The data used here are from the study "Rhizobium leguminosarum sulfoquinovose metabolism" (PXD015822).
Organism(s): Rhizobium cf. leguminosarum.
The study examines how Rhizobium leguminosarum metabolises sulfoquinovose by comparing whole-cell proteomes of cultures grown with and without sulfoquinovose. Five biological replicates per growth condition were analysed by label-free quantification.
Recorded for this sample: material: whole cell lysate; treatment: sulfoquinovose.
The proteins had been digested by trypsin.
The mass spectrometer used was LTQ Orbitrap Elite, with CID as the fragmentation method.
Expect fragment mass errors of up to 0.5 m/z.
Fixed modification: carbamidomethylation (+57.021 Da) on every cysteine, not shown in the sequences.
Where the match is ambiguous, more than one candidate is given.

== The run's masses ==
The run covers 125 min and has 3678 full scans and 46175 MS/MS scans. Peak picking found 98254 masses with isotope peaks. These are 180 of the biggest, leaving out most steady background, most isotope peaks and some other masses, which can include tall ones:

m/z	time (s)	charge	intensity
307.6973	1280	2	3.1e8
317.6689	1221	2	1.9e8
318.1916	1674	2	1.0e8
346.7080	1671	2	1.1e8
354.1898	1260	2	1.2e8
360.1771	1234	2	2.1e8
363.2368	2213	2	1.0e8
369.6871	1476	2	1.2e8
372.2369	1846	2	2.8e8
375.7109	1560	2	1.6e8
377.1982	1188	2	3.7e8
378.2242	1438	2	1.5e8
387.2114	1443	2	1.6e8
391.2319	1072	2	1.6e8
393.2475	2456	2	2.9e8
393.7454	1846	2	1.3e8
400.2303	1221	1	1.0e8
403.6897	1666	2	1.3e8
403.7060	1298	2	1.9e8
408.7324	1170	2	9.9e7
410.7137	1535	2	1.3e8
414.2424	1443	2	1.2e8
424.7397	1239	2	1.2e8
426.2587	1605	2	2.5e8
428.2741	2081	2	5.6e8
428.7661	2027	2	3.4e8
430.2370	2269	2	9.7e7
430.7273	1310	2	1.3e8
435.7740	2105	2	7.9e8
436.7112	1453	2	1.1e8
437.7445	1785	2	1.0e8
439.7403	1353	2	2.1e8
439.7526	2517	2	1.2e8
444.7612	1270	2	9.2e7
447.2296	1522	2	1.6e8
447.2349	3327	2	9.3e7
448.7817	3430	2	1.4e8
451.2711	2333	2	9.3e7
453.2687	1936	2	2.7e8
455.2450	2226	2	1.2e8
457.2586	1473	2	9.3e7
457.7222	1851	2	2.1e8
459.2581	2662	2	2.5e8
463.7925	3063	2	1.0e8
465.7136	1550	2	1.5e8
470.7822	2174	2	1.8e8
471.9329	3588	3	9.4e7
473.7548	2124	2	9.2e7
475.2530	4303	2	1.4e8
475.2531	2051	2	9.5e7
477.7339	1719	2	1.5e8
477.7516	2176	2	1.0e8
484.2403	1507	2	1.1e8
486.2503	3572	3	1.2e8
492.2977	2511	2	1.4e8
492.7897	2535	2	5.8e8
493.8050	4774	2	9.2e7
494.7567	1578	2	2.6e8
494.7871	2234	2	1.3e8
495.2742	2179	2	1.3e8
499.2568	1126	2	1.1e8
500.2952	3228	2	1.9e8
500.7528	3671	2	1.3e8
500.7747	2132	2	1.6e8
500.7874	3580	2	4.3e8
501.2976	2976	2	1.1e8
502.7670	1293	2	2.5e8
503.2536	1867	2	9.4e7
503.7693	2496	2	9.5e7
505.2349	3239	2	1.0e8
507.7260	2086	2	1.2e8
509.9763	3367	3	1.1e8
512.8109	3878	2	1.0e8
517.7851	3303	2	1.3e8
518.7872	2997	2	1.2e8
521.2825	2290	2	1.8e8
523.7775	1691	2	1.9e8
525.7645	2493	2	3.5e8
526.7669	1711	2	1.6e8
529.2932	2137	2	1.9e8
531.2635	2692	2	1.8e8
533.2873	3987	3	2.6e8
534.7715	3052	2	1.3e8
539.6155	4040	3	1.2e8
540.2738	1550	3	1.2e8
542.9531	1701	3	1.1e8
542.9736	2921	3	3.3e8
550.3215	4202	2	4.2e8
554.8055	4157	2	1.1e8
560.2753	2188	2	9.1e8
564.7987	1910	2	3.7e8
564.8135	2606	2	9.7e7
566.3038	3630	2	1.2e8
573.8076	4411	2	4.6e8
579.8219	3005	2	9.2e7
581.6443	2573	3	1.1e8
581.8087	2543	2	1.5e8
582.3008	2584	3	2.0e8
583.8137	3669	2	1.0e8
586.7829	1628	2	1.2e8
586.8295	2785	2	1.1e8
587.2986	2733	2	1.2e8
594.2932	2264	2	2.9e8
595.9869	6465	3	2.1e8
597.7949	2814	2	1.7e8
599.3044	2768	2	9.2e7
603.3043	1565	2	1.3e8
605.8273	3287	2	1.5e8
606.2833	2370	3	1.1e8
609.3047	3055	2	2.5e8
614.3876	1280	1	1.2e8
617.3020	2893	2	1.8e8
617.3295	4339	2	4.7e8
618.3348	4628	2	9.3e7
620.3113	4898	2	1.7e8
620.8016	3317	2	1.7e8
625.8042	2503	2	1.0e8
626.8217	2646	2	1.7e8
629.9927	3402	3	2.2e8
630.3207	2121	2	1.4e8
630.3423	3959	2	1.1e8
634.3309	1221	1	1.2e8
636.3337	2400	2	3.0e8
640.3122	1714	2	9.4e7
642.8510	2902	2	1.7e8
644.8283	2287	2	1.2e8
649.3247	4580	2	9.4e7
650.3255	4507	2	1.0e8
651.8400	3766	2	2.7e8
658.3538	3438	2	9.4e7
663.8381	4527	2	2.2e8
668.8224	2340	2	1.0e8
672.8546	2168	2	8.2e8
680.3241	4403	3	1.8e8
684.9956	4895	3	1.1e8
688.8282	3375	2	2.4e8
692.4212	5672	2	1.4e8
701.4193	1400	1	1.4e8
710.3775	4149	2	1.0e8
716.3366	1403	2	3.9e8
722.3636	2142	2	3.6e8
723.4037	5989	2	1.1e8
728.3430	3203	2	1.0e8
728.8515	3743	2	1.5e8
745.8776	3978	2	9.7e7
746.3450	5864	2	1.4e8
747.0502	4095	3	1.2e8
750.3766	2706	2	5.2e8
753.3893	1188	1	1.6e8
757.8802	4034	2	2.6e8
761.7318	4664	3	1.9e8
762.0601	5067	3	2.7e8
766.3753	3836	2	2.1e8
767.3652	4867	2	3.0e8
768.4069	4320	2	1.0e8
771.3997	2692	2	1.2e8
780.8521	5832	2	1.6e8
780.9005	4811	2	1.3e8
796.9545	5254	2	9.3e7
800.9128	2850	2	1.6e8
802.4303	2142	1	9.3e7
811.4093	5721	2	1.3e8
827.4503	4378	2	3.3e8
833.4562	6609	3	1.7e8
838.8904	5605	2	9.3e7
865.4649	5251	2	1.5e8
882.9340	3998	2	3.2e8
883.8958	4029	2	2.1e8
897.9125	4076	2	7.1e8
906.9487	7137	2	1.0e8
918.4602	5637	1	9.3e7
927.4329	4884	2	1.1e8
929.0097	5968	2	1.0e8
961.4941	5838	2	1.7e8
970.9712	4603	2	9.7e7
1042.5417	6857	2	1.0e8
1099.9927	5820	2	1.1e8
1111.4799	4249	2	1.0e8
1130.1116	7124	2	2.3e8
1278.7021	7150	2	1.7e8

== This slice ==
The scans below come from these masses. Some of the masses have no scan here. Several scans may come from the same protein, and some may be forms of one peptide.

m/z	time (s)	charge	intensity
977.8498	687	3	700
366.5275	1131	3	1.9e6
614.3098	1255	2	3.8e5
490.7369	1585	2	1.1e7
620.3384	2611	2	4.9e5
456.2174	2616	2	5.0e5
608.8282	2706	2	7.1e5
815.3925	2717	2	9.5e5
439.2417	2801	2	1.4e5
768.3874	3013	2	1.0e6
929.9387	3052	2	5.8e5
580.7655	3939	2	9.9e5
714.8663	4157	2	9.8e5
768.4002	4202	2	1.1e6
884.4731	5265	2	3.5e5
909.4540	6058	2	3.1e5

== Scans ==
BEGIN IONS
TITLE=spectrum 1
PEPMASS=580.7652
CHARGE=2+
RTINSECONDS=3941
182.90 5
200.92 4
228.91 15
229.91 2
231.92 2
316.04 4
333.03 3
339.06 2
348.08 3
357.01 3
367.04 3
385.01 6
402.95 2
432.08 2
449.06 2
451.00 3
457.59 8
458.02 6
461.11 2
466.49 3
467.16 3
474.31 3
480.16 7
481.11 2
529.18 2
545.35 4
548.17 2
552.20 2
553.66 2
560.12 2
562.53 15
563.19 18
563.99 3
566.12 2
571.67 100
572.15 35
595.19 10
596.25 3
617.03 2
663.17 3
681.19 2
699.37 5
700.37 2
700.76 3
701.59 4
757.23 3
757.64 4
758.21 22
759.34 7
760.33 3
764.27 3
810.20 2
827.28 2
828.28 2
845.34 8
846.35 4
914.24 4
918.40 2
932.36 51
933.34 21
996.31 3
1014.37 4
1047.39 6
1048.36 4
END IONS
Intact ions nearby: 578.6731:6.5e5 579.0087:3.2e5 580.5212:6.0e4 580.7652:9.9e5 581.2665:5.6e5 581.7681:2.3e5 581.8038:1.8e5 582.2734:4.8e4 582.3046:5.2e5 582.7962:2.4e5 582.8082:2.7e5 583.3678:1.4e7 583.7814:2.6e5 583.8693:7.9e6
Peak annotations: 228.91 = b2; 333.03 = y2; 385.01 = b4-18; 457.59 = y7-18(2+); 480.16 = y3; 481.11 = y3 M+1; 548.17 = b5-18; 566.12 = b5; 571.67 = precursor-18(2+); 595.19 = y4; 596.25 = y4 M+1; 663.17 = b6-18; 681.19 = b6; 758.21 = y5; 759.34 = y5 M+1; 810.20 = b7-18; 827.28 = y6-18; 845.34 = y6; 846.35 = y6 M+1; 914.24 = y7-18; 932.36 = y7; 933.34 = y7 M+1; 996.31 = b8-18; 1014.37 = b8; 1047.39 = y8; 1048.36 = y8 M+1
Peptide: LDSSYDFWK
Assignment confidence: 0.99
From: Murein L,D-transpeptidase (HFO74_15995, A0AB35FE96, Rhizobium laguerreae)

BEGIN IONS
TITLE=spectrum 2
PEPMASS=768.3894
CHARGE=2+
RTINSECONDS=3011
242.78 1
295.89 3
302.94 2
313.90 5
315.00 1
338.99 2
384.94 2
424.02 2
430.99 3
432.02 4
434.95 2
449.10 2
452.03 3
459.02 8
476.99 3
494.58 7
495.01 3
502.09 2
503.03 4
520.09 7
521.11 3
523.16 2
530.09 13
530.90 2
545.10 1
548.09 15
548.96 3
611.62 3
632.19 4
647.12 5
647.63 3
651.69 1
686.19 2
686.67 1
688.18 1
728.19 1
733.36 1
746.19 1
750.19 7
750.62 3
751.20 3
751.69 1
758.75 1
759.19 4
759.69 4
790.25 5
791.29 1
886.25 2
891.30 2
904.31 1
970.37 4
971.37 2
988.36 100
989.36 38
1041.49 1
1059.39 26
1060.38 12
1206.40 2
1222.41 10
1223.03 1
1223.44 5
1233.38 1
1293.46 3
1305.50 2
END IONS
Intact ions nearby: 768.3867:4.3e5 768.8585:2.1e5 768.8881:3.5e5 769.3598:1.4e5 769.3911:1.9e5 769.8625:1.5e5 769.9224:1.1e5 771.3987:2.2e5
Peak annotations: 295.89 = b3-18; 302.94 = y3; 313.90 = b3; 432.02 = y4; 459.02 = b4-18; 476.99 = b4; 494.58 = y10(2+); 520.09 = a5; 530.09 = b5-18; 530.90 = b5-18 M+1; 545.10 = y5; 548.09 = b5; 548.96 = b5 M+1; 611.62 = y12(2+); 632.19 = y6; 647.12 = y13(2+); 746.19 = b7; 759.19 = precursor-18(2+); 790.25 = y8; 791.29 = y8 M+1; 891.30 = y9; 904.31 = b9; 970.37 = y10-18; 988.36 = y10; 989.36 = y10 M+1; 1059.39 = y11; 1060.38 = y11 M+1; 1222.41 = y12; 1293.46 = y13
Peptide: ELAYAPTGTSLEAGR
Assignment confidence: 0.99
From: Murein L,D-transpeptidase (HFO74_15995, A0AB35FE96, Rhizobium laguerreae)

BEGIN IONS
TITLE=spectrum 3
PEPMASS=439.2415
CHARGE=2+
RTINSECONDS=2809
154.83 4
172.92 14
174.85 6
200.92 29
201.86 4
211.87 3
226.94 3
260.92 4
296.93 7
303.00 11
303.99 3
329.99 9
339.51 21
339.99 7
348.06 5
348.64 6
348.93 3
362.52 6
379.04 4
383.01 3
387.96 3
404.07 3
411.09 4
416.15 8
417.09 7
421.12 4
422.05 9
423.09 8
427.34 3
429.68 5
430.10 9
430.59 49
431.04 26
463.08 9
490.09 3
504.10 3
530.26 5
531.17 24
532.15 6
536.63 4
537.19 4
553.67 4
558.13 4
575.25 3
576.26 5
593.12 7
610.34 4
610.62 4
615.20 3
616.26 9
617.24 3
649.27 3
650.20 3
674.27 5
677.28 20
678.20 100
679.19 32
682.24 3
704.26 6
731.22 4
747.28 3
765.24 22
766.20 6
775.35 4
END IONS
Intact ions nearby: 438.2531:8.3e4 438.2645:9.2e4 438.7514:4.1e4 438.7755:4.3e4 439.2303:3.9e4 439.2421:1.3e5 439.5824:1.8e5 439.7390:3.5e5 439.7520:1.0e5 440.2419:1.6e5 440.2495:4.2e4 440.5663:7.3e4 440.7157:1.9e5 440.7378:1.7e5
Peak annotations: 172.92 = a2; 200.92 = b2; 329.99 = b3-18; 339.51 = y5(2+); 348.06 = b3; 430.59 = precursor-18(2+); 530.26 = y4; 677.28 = y5
Peptide: AEFLLER
Assignment confidence: 0.98
From: Alpha-1,4-glucan:maltose-1-phosphate maltosyltransferase (glgE, A0A179BN35, Rhizobium leguminosarum)

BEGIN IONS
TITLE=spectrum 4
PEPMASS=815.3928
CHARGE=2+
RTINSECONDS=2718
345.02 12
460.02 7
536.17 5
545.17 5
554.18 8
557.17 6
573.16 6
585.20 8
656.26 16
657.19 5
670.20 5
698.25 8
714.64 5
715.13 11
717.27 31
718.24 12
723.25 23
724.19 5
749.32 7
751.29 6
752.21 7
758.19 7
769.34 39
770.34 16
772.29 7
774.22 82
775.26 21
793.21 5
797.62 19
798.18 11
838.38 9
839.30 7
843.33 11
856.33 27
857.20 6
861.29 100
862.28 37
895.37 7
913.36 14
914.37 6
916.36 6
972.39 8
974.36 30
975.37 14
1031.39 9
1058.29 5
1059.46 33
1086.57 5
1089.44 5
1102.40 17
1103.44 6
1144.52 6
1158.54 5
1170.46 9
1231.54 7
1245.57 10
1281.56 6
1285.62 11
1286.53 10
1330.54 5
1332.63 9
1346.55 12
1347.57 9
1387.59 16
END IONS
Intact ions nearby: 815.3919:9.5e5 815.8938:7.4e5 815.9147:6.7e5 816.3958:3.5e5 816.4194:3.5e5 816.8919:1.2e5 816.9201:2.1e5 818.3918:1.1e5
Peak annotations: no assignments
Peptide: no reliable match

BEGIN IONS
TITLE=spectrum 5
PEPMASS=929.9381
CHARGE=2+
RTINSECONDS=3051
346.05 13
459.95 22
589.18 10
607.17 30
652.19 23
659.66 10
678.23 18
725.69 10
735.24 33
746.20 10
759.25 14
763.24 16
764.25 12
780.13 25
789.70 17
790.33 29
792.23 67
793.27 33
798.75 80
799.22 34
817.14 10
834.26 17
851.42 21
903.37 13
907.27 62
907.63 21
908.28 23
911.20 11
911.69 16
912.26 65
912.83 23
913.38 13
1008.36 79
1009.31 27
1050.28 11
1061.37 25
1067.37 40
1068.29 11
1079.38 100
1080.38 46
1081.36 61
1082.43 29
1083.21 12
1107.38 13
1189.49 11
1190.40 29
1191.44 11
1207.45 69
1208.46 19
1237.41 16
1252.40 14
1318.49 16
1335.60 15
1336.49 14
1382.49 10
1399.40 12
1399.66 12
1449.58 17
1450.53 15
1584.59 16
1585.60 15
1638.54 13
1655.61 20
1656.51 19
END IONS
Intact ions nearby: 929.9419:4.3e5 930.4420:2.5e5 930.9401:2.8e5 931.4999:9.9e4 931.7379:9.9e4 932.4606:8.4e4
Peak annotations: 346.05 = y4; 589.18 = y6-18; 607.17 = y6; 652.19 = b5; 678.23 = y7; 735.24 = y8; 763.24 = b6-17; 780.13 = b6; 792.23 = y9; 793.27 = y9 M+1; 798.75 = y16(2+); 834.26 = b7-17; 851.42 = b7; 907.27 = y10; 1008.36 = y11; 1009.31 = y11 M+1; 1050.28 = b9-17; 1061.37 = y12-18; 1067.37 = b9; 1068.29 = b9 M+1; 1079.38 = y12; 1080.38 = y12 M+1; 1107.38 = b10-17; 1189.49 = y13-18; 1190.40 = y13-17; 1191.44 = y13-17 M+1; 1207.45 = y13; 1208.46 = y13 M+1; 1252.40 = b12; 1318.49 = y14-17; 1335.60 = y14; 1336.49 = y14 M+1; 1382.49 = b13-17; 1399.40 = b13; 1449.58 = y15; 1450.53 = y15 M+1; 1584.59 = b15; 1585.60 = b15 M+1; 1638.54 = b16-17; 1655.61 = b16; 1656.51 = b16 M+1
Peptide: YVFNQQATDGGAFNAAGK
Assignment confidence: 0.99
From: Murein L,D-transpeptidase (HFO74_15995, A0AB35FE96, Rhizobium laguerreae)

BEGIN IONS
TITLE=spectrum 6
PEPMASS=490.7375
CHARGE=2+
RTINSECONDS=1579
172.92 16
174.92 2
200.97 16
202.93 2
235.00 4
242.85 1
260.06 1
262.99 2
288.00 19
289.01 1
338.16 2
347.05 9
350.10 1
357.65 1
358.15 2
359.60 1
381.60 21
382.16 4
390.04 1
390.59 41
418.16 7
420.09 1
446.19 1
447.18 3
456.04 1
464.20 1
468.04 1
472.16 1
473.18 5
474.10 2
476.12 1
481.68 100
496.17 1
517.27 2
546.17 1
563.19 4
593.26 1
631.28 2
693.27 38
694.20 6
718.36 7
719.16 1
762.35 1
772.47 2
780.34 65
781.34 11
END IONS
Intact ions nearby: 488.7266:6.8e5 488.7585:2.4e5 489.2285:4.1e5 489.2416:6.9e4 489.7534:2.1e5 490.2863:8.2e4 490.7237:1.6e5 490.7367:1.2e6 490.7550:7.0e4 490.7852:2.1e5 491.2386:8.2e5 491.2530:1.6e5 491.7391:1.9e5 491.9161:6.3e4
Peak annotations: no assignments
Peptide: none found

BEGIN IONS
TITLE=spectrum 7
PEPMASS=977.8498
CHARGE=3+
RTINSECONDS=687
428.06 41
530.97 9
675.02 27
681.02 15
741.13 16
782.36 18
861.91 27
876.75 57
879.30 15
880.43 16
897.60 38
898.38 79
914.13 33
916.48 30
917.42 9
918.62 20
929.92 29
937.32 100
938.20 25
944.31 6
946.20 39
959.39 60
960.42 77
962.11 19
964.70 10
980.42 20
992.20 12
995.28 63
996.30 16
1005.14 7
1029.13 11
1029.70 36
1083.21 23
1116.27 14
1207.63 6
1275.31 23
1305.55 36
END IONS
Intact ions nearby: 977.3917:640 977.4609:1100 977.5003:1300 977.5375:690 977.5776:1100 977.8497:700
Peak annotations: no assignments
Peptide: no confident match

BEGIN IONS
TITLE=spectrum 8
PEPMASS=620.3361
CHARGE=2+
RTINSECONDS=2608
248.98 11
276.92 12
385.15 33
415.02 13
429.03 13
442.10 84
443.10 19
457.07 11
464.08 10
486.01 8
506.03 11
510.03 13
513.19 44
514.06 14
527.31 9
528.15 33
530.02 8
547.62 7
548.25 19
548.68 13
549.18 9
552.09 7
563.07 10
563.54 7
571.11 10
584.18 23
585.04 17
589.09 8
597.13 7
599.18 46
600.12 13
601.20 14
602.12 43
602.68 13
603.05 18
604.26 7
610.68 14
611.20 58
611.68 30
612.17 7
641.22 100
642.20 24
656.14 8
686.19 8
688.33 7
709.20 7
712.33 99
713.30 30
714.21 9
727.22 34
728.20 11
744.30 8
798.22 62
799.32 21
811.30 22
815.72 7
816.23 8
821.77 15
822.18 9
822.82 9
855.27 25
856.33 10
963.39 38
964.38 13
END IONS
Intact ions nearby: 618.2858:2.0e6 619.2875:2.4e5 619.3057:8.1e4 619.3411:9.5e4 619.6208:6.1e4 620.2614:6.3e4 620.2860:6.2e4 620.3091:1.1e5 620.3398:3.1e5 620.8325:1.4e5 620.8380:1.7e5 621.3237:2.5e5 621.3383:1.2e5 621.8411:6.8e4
Peak annotations: 385.15 = y3; 429.03 = b4; 442.10 = y4; 443.10 = y4 M+1; 510.03 = b5-18; 513.19 = y5; 514.06 = y5 M+1; 528.15 = b5; 563.54 = y12(2+); 584.18 = y6; 599.18 = b6; 600.12 = b6 M+1; 611.20 = precursor-18(2+); 641.22 = y7; 642.20 = y7 M+1; 656.14 = b7; 709.20 = b8-18; 712.33 = y8; 713.30 = y8 M+1; 727.22 = b8; 728.20 = b8 M+1; 798.22 = b9; 799.32 = b9 M+1; 811.30 = y9; 855.27 = b10; 856.33 = b10 M+1
Peptide: LDEAVAGAAGPLR
Assignment confidence: 0.99
From: Probable branched-chain-amino-acid aminotransferase (A4A59_14645, A0A154IMU2, Rhizobium leguminosarum)

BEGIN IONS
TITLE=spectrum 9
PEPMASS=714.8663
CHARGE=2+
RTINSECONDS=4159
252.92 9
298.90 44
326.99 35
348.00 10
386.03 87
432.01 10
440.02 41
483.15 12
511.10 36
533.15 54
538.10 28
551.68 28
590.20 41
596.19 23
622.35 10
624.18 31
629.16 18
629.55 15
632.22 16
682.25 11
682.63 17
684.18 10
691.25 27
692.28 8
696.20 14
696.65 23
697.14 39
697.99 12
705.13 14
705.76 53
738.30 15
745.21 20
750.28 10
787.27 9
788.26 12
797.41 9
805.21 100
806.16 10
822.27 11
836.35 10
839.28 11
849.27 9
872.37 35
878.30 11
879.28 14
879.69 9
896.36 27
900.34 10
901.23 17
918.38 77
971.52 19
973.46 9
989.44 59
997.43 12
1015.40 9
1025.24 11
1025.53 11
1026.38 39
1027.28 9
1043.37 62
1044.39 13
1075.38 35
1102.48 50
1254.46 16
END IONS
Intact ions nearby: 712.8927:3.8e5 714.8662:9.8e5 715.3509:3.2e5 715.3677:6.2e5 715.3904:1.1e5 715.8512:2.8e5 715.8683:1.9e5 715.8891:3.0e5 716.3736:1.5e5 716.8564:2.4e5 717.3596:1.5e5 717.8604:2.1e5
Peak annotations: 298.90 = a2; 326.99 = b2; 386.03 = y3; 440.02 = b3; 483.15 = a4; 511.10 = b4; 533.15 = y4; 551.68 = y10(2+); 590.20 = y5; 596.19 = a5; 624.18 = b5; 691.25 = y6; 692.28 = y6 M+1; 705.76 = precursor-18(2+); 738.30 = b6; 787.27 = y7-18; 788.26 = y7-17; 805.21 = y7; 806.16 = y7 M+1; 822.27 = b7-17; 839.28 = b7; 878.30 = b8-18; 879.28 = b8-17; 896.36 = b8; 900.34 = y8-18; 918.38 = y8; 989.44 = y9; 1015.40 = a9; 1026.38 = b9-17; 1027.28 = b9-17 M+1; 1043.37 = b9; 1044.39 = b9 M+1; 1102.48 = y10; 1254.46 = b11
Peptide: YYLAINTGFPNR
Assignment confidence: 0.99
From: Murein L,D-transpeptidase (HFO74_15995, A0AB35FE96, Rhizobium laguerreae)

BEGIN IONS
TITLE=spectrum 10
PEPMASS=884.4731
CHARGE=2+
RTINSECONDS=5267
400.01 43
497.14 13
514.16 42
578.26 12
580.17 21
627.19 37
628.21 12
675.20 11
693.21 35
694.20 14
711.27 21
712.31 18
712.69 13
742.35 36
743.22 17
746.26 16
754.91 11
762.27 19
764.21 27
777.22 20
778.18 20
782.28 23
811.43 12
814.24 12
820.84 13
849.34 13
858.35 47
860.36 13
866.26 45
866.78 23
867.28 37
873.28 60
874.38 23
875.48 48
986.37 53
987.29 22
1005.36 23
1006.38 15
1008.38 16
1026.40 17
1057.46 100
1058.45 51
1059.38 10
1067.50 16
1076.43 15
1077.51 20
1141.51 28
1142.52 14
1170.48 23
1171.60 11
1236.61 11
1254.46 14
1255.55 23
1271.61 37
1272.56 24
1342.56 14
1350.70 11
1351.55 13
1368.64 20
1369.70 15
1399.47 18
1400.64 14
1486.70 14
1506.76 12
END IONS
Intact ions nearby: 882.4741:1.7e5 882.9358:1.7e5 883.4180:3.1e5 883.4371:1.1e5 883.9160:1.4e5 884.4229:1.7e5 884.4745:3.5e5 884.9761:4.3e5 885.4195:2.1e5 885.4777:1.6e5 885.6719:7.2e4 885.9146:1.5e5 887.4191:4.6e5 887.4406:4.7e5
Peak annotations: 400.01 = y3; 497.14 = b6; 514.16 = y4; 580.17 = b7-18; 627.19 = y5; 628.21 = y5 M+1; 693.21 = b8-18; 694.20 = b8-18 M+1; 711.27 = b8; 742.35 = y6; 743.22 = y6 M+1; 764.21 = b9-18; 782.28 = b9; 873.28 = y7; 874.38 = y7 M+1; 875.48 = precursor-18(2+); 986.37 = y8; 987.29 = y8 M+1; 1008.38 = b11-18; 1026.40 = b11; 1057.46 = y9; 1058.45 = y9 M+1; 1141.51 = b12; 1142.52 = b12 M+1; 1170.48 = y10; 1171.60 = y10 M+1; 1236.61 = b13-18; 1254.46 = b13; 1271.61 = y11; 1272.56 = y11 M+1; 1342.56 = y12; 1351.55 = b14-17; 1368.64 = b14; 1369.70 = b14 M+1; 1399.47 = y13; 1400.64 = y13 M+1; 1486.70 = y14
Peptide: PALSGATIALMDLNPQR
Assignment confidence: 0.90

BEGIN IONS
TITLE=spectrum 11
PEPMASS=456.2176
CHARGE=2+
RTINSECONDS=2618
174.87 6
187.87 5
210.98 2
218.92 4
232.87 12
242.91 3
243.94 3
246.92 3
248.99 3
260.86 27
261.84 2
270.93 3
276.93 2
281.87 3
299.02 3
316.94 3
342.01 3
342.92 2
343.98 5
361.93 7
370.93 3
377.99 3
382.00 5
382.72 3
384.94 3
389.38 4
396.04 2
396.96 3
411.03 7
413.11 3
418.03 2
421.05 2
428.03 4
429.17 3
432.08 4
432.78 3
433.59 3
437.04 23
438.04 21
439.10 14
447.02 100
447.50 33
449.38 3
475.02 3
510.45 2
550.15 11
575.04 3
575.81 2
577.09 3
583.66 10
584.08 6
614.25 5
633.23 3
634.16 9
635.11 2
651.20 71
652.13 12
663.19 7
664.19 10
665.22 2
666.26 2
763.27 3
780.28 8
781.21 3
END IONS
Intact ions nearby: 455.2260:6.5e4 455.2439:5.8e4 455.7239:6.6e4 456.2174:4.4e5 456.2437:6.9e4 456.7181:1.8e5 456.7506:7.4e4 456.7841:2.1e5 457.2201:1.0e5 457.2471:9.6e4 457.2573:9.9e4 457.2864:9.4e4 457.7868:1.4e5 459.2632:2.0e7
Peak annotations: 174.87 = y1; 232.87 = a2; 242.91 = b2-18; 260.86 = b2; 343.98 = b3-18; 361.93 = b3; 437.04 = y3; 447.02 = precursor-18(2+); 475.02 = b4; 550.15 = y4; 633.23 = y5-18; 634.16 = y5-17; 635.11 = y5-17 M+1; 651.20 = y5; 652.13 = y5 M+1; 780.28 = y6; 781.21 = y6 M+1
Peptide: METIFDR
Assignment confidence: 0.95
From: SAM-dependent methyltransferase (A4U53_22530, A0A179BTC7, Rhizobium leguminosarum)

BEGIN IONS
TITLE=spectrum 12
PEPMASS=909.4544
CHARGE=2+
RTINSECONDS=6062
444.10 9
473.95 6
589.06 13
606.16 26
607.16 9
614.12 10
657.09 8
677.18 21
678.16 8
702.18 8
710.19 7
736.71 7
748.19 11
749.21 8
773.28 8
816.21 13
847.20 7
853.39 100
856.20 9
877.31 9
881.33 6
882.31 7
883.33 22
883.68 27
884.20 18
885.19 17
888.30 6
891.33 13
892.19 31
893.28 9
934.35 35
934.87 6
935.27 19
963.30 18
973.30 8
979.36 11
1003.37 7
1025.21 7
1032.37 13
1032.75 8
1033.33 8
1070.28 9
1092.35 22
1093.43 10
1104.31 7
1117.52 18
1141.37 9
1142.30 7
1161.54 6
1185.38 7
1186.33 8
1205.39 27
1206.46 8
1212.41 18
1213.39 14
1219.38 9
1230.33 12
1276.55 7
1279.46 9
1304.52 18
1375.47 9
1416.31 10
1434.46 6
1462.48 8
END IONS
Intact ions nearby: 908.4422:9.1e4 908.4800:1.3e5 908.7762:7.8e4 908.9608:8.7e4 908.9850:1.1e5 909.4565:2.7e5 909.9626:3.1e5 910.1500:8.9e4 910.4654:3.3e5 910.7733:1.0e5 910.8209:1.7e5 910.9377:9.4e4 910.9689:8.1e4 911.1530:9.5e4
Peak annotations: 606.16 = y5; 607.16 = y5 M+1; 657.09 = b6; 677.18 = y6; 678.16 = y6 M+1; 702.18 = y13(2+); 748.19 = y7; 877.31 = y8; 934.35 = y9; 1033.33 = y10; 1070.28 = b10; 1141.37 = b11; 1142.30 = b11 M+1; 1161.54 = y11; 1212.41 = b12; 1213.39 = b12 M+1
Peptide: DIADLEQVGEAAGFNLR
Assignment confidence: 0.99
From: DUF938 domain-containing protein (HLI17_26950, A0A7Y2R9I7, Rhizobium laguerreae)

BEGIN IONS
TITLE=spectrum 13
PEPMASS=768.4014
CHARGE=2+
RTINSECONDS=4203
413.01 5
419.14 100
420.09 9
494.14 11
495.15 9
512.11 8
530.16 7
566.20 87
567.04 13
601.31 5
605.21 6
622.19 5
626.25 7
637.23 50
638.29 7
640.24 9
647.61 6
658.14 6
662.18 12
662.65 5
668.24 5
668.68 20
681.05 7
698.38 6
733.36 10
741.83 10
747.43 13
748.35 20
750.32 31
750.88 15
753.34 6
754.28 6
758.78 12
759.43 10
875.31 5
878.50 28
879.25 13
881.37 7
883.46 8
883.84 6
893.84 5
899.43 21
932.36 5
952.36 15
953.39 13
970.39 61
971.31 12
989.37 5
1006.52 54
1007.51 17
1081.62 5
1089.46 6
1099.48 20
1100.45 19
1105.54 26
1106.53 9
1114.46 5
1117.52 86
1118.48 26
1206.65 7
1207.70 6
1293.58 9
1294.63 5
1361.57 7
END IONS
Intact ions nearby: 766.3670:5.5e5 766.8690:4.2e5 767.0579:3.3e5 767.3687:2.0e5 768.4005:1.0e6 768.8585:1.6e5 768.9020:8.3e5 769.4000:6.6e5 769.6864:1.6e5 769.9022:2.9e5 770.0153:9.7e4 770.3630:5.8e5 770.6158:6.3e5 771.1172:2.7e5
Peak annotations: 413.01 = b5-18; 419.14 = y3; 420.09 = y3 M+1; 512.11 = b6-18; 530.16 = b6; 566.20 = y4; 567.04 = y4 M+1; 637.23 = y5; 638.29 = y5 M+1; 640.24 = b7-18; 658.14 = b7; 747.43 = y6-18; 748.35 = y6-17; 753.34 = b8-18; 759.43 = precursor-18(2+); 878.50 = y7; 881.37 = b9-18; 899.43 = b9; 952.36 = b10-18; 970.39 = b10; 971.31 = b10 M+1; 989.37 = y8-17; 1006.52 = y8; 1007.51 = y8 M+1; 1089.46 = a11; 1099.48 = b11-18; 1105.54 = y9; 1106.53 = y9 M+1; 1117.52 = b11; 1118.48 = b11 M+1; 1206.65 = y10; 1207.70 = y10 M+1; 1293.58 = y11; 1294.63 = y11 M+1; 1361.57 = b13
Peptide: GGQSTVQLQAFPFR
Assignment confidence: 0.99
From: Murein L,D-transpeptidase (HFO74_15995, A0AB35FE96, Rhizobium laguerreae)

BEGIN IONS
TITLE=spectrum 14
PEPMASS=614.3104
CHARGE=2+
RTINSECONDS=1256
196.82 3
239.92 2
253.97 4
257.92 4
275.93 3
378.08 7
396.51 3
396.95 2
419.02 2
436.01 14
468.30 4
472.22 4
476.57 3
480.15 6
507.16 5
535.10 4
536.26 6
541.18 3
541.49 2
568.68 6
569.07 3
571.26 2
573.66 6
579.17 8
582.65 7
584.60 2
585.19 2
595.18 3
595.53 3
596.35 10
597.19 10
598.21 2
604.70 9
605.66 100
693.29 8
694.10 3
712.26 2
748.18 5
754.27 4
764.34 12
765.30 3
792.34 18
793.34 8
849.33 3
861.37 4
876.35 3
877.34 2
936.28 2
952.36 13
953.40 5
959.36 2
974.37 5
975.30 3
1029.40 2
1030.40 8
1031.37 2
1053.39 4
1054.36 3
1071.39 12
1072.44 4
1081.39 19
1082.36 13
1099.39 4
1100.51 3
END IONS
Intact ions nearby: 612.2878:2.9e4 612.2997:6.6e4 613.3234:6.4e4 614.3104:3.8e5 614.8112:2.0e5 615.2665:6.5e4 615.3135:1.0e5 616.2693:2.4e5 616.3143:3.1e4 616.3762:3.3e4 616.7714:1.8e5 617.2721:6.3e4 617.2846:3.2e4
Peak annotations: 253.97 = b2; 419.02 = y3-17; 436.01 = y3; 480.15 = b4; 535.10 = y4; 579.17 = b5; 605.66 = precursor-18(2+); 693.29 = b6; 694.10 = b6 M+1; 748.18 = y6; 764.34 = a7; 792.34 = b7; 793.34 = b7 M+1; 952.36 = b8; 953.40 = b8 M+1; 974.37 = y8; 975.30 = y8 M+1; 1071.39 = y9; 1072.44 = y9 M+1; 1081.39 = b9; 1082.36 = b9 M+1
Peptide: RPPEVNVCEK
Assignment confidence: 0.99
From: Murein L,D-transpeptidase (HFO74_15995, A0AB35FE96, Rhizobium laguerreae)

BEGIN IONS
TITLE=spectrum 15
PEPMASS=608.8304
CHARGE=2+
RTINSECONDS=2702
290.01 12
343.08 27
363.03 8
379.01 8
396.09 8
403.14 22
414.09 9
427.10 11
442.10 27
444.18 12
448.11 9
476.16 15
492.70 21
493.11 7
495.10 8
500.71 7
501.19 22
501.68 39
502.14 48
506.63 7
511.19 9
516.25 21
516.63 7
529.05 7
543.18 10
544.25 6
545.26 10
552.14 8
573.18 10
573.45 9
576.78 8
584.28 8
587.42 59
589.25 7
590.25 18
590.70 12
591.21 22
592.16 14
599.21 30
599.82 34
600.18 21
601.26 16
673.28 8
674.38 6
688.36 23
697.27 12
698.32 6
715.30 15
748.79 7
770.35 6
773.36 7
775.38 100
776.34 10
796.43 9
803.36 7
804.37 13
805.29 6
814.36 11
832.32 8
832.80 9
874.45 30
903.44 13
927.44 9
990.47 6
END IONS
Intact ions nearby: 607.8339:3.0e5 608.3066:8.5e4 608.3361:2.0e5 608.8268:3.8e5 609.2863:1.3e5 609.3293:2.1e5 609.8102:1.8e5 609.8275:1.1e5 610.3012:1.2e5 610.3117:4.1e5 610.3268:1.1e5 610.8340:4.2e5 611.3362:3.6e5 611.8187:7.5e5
Peak annotations: 290.01 = y2; 343.08 = b3; 403.14 = y3; 414.09 = a4; 442.10 = b4; 501.68 = y9(2+); 502.14 = y4; 511.19 = b5-18; 529.05 = b5; 584.28 = y5-17; 599.21 = b6-17; 599.82 = precursor-18(2+); 601.26 = y5; 688.36 = y6; 697.27 = b7-18; 715.30 = b7; 775.38 = y7; 776.34 = y7 M+1; 796.43 = b8-18; 814.36 = b8; 874.45 = y8; 927.44 = b9
Peptide: VDQVSSVVLDR
Assignment confidence: 0.99
From: Cytochrome c oxidase assembly protein CtaG (ctaG, B5ZSV4, Rhizobium leguminosarum)

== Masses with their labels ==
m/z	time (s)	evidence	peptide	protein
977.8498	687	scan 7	unknown	-
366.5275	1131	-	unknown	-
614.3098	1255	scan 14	RPPEVNVCEK	Murein L,D-transpeptidase (A0AB35FE96)
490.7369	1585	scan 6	unknown	-
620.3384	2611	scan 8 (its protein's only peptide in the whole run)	LDEAVAGAAGPLR	Probable branched-chain-amino-acid aminotransferase (A0A154IMU2) (rests on one peptide)
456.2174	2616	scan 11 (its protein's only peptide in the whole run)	METIFDR	SAM-dependent methyltransferase (A0A179BTC7) (rests on one peptide)
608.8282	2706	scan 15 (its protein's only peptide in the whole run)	VDQVSSVVLDR	ctaG (rests on one peptide)
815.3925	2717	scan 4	unknown	-
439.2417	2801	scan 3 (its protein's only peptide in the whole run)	AEFLLER	glgE (rests on one peptide)
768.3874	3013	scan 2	ELAYAPTGTSLEAGR	Murein L,D-transpeptidase (A0AB35FE96)
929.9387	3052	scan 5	YVFNQQATDGGAFNAAGK	Murein L,D-transpeptidase (A0AB35FE96)
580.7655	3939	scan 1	LDSSYDFWK	Murein L,D-transpeptidase (A0AB35FE96)
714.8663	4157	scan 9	YYLAINTGFPNR	Murein L,D-transpeptidase (A0AB35FE96)
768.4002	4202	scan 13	GGQSTVQLQAFPFR	Murein L,D-transpeptidase (A0AB35FE96)
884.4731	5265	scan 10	PALSGATIALMDLNPQR	-
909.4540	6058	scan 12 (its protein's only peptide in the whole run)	DIADLEQVGEAAGFNLR	DUF938 domain-containing protein (A0A7Y2R9I7) (rests on one peptide)

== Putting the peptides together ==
- Scans 1, 2, 5, 9, 13 and 14: 6 peptides of Murein L,D-transpeptidase (HFO74_15995, A0AB35FE96, Rhizobium laguerreae). These scans cover residues 126-137, 181-194, 205-213, 227-236, 238-255 and 312-326 of its 408 residues.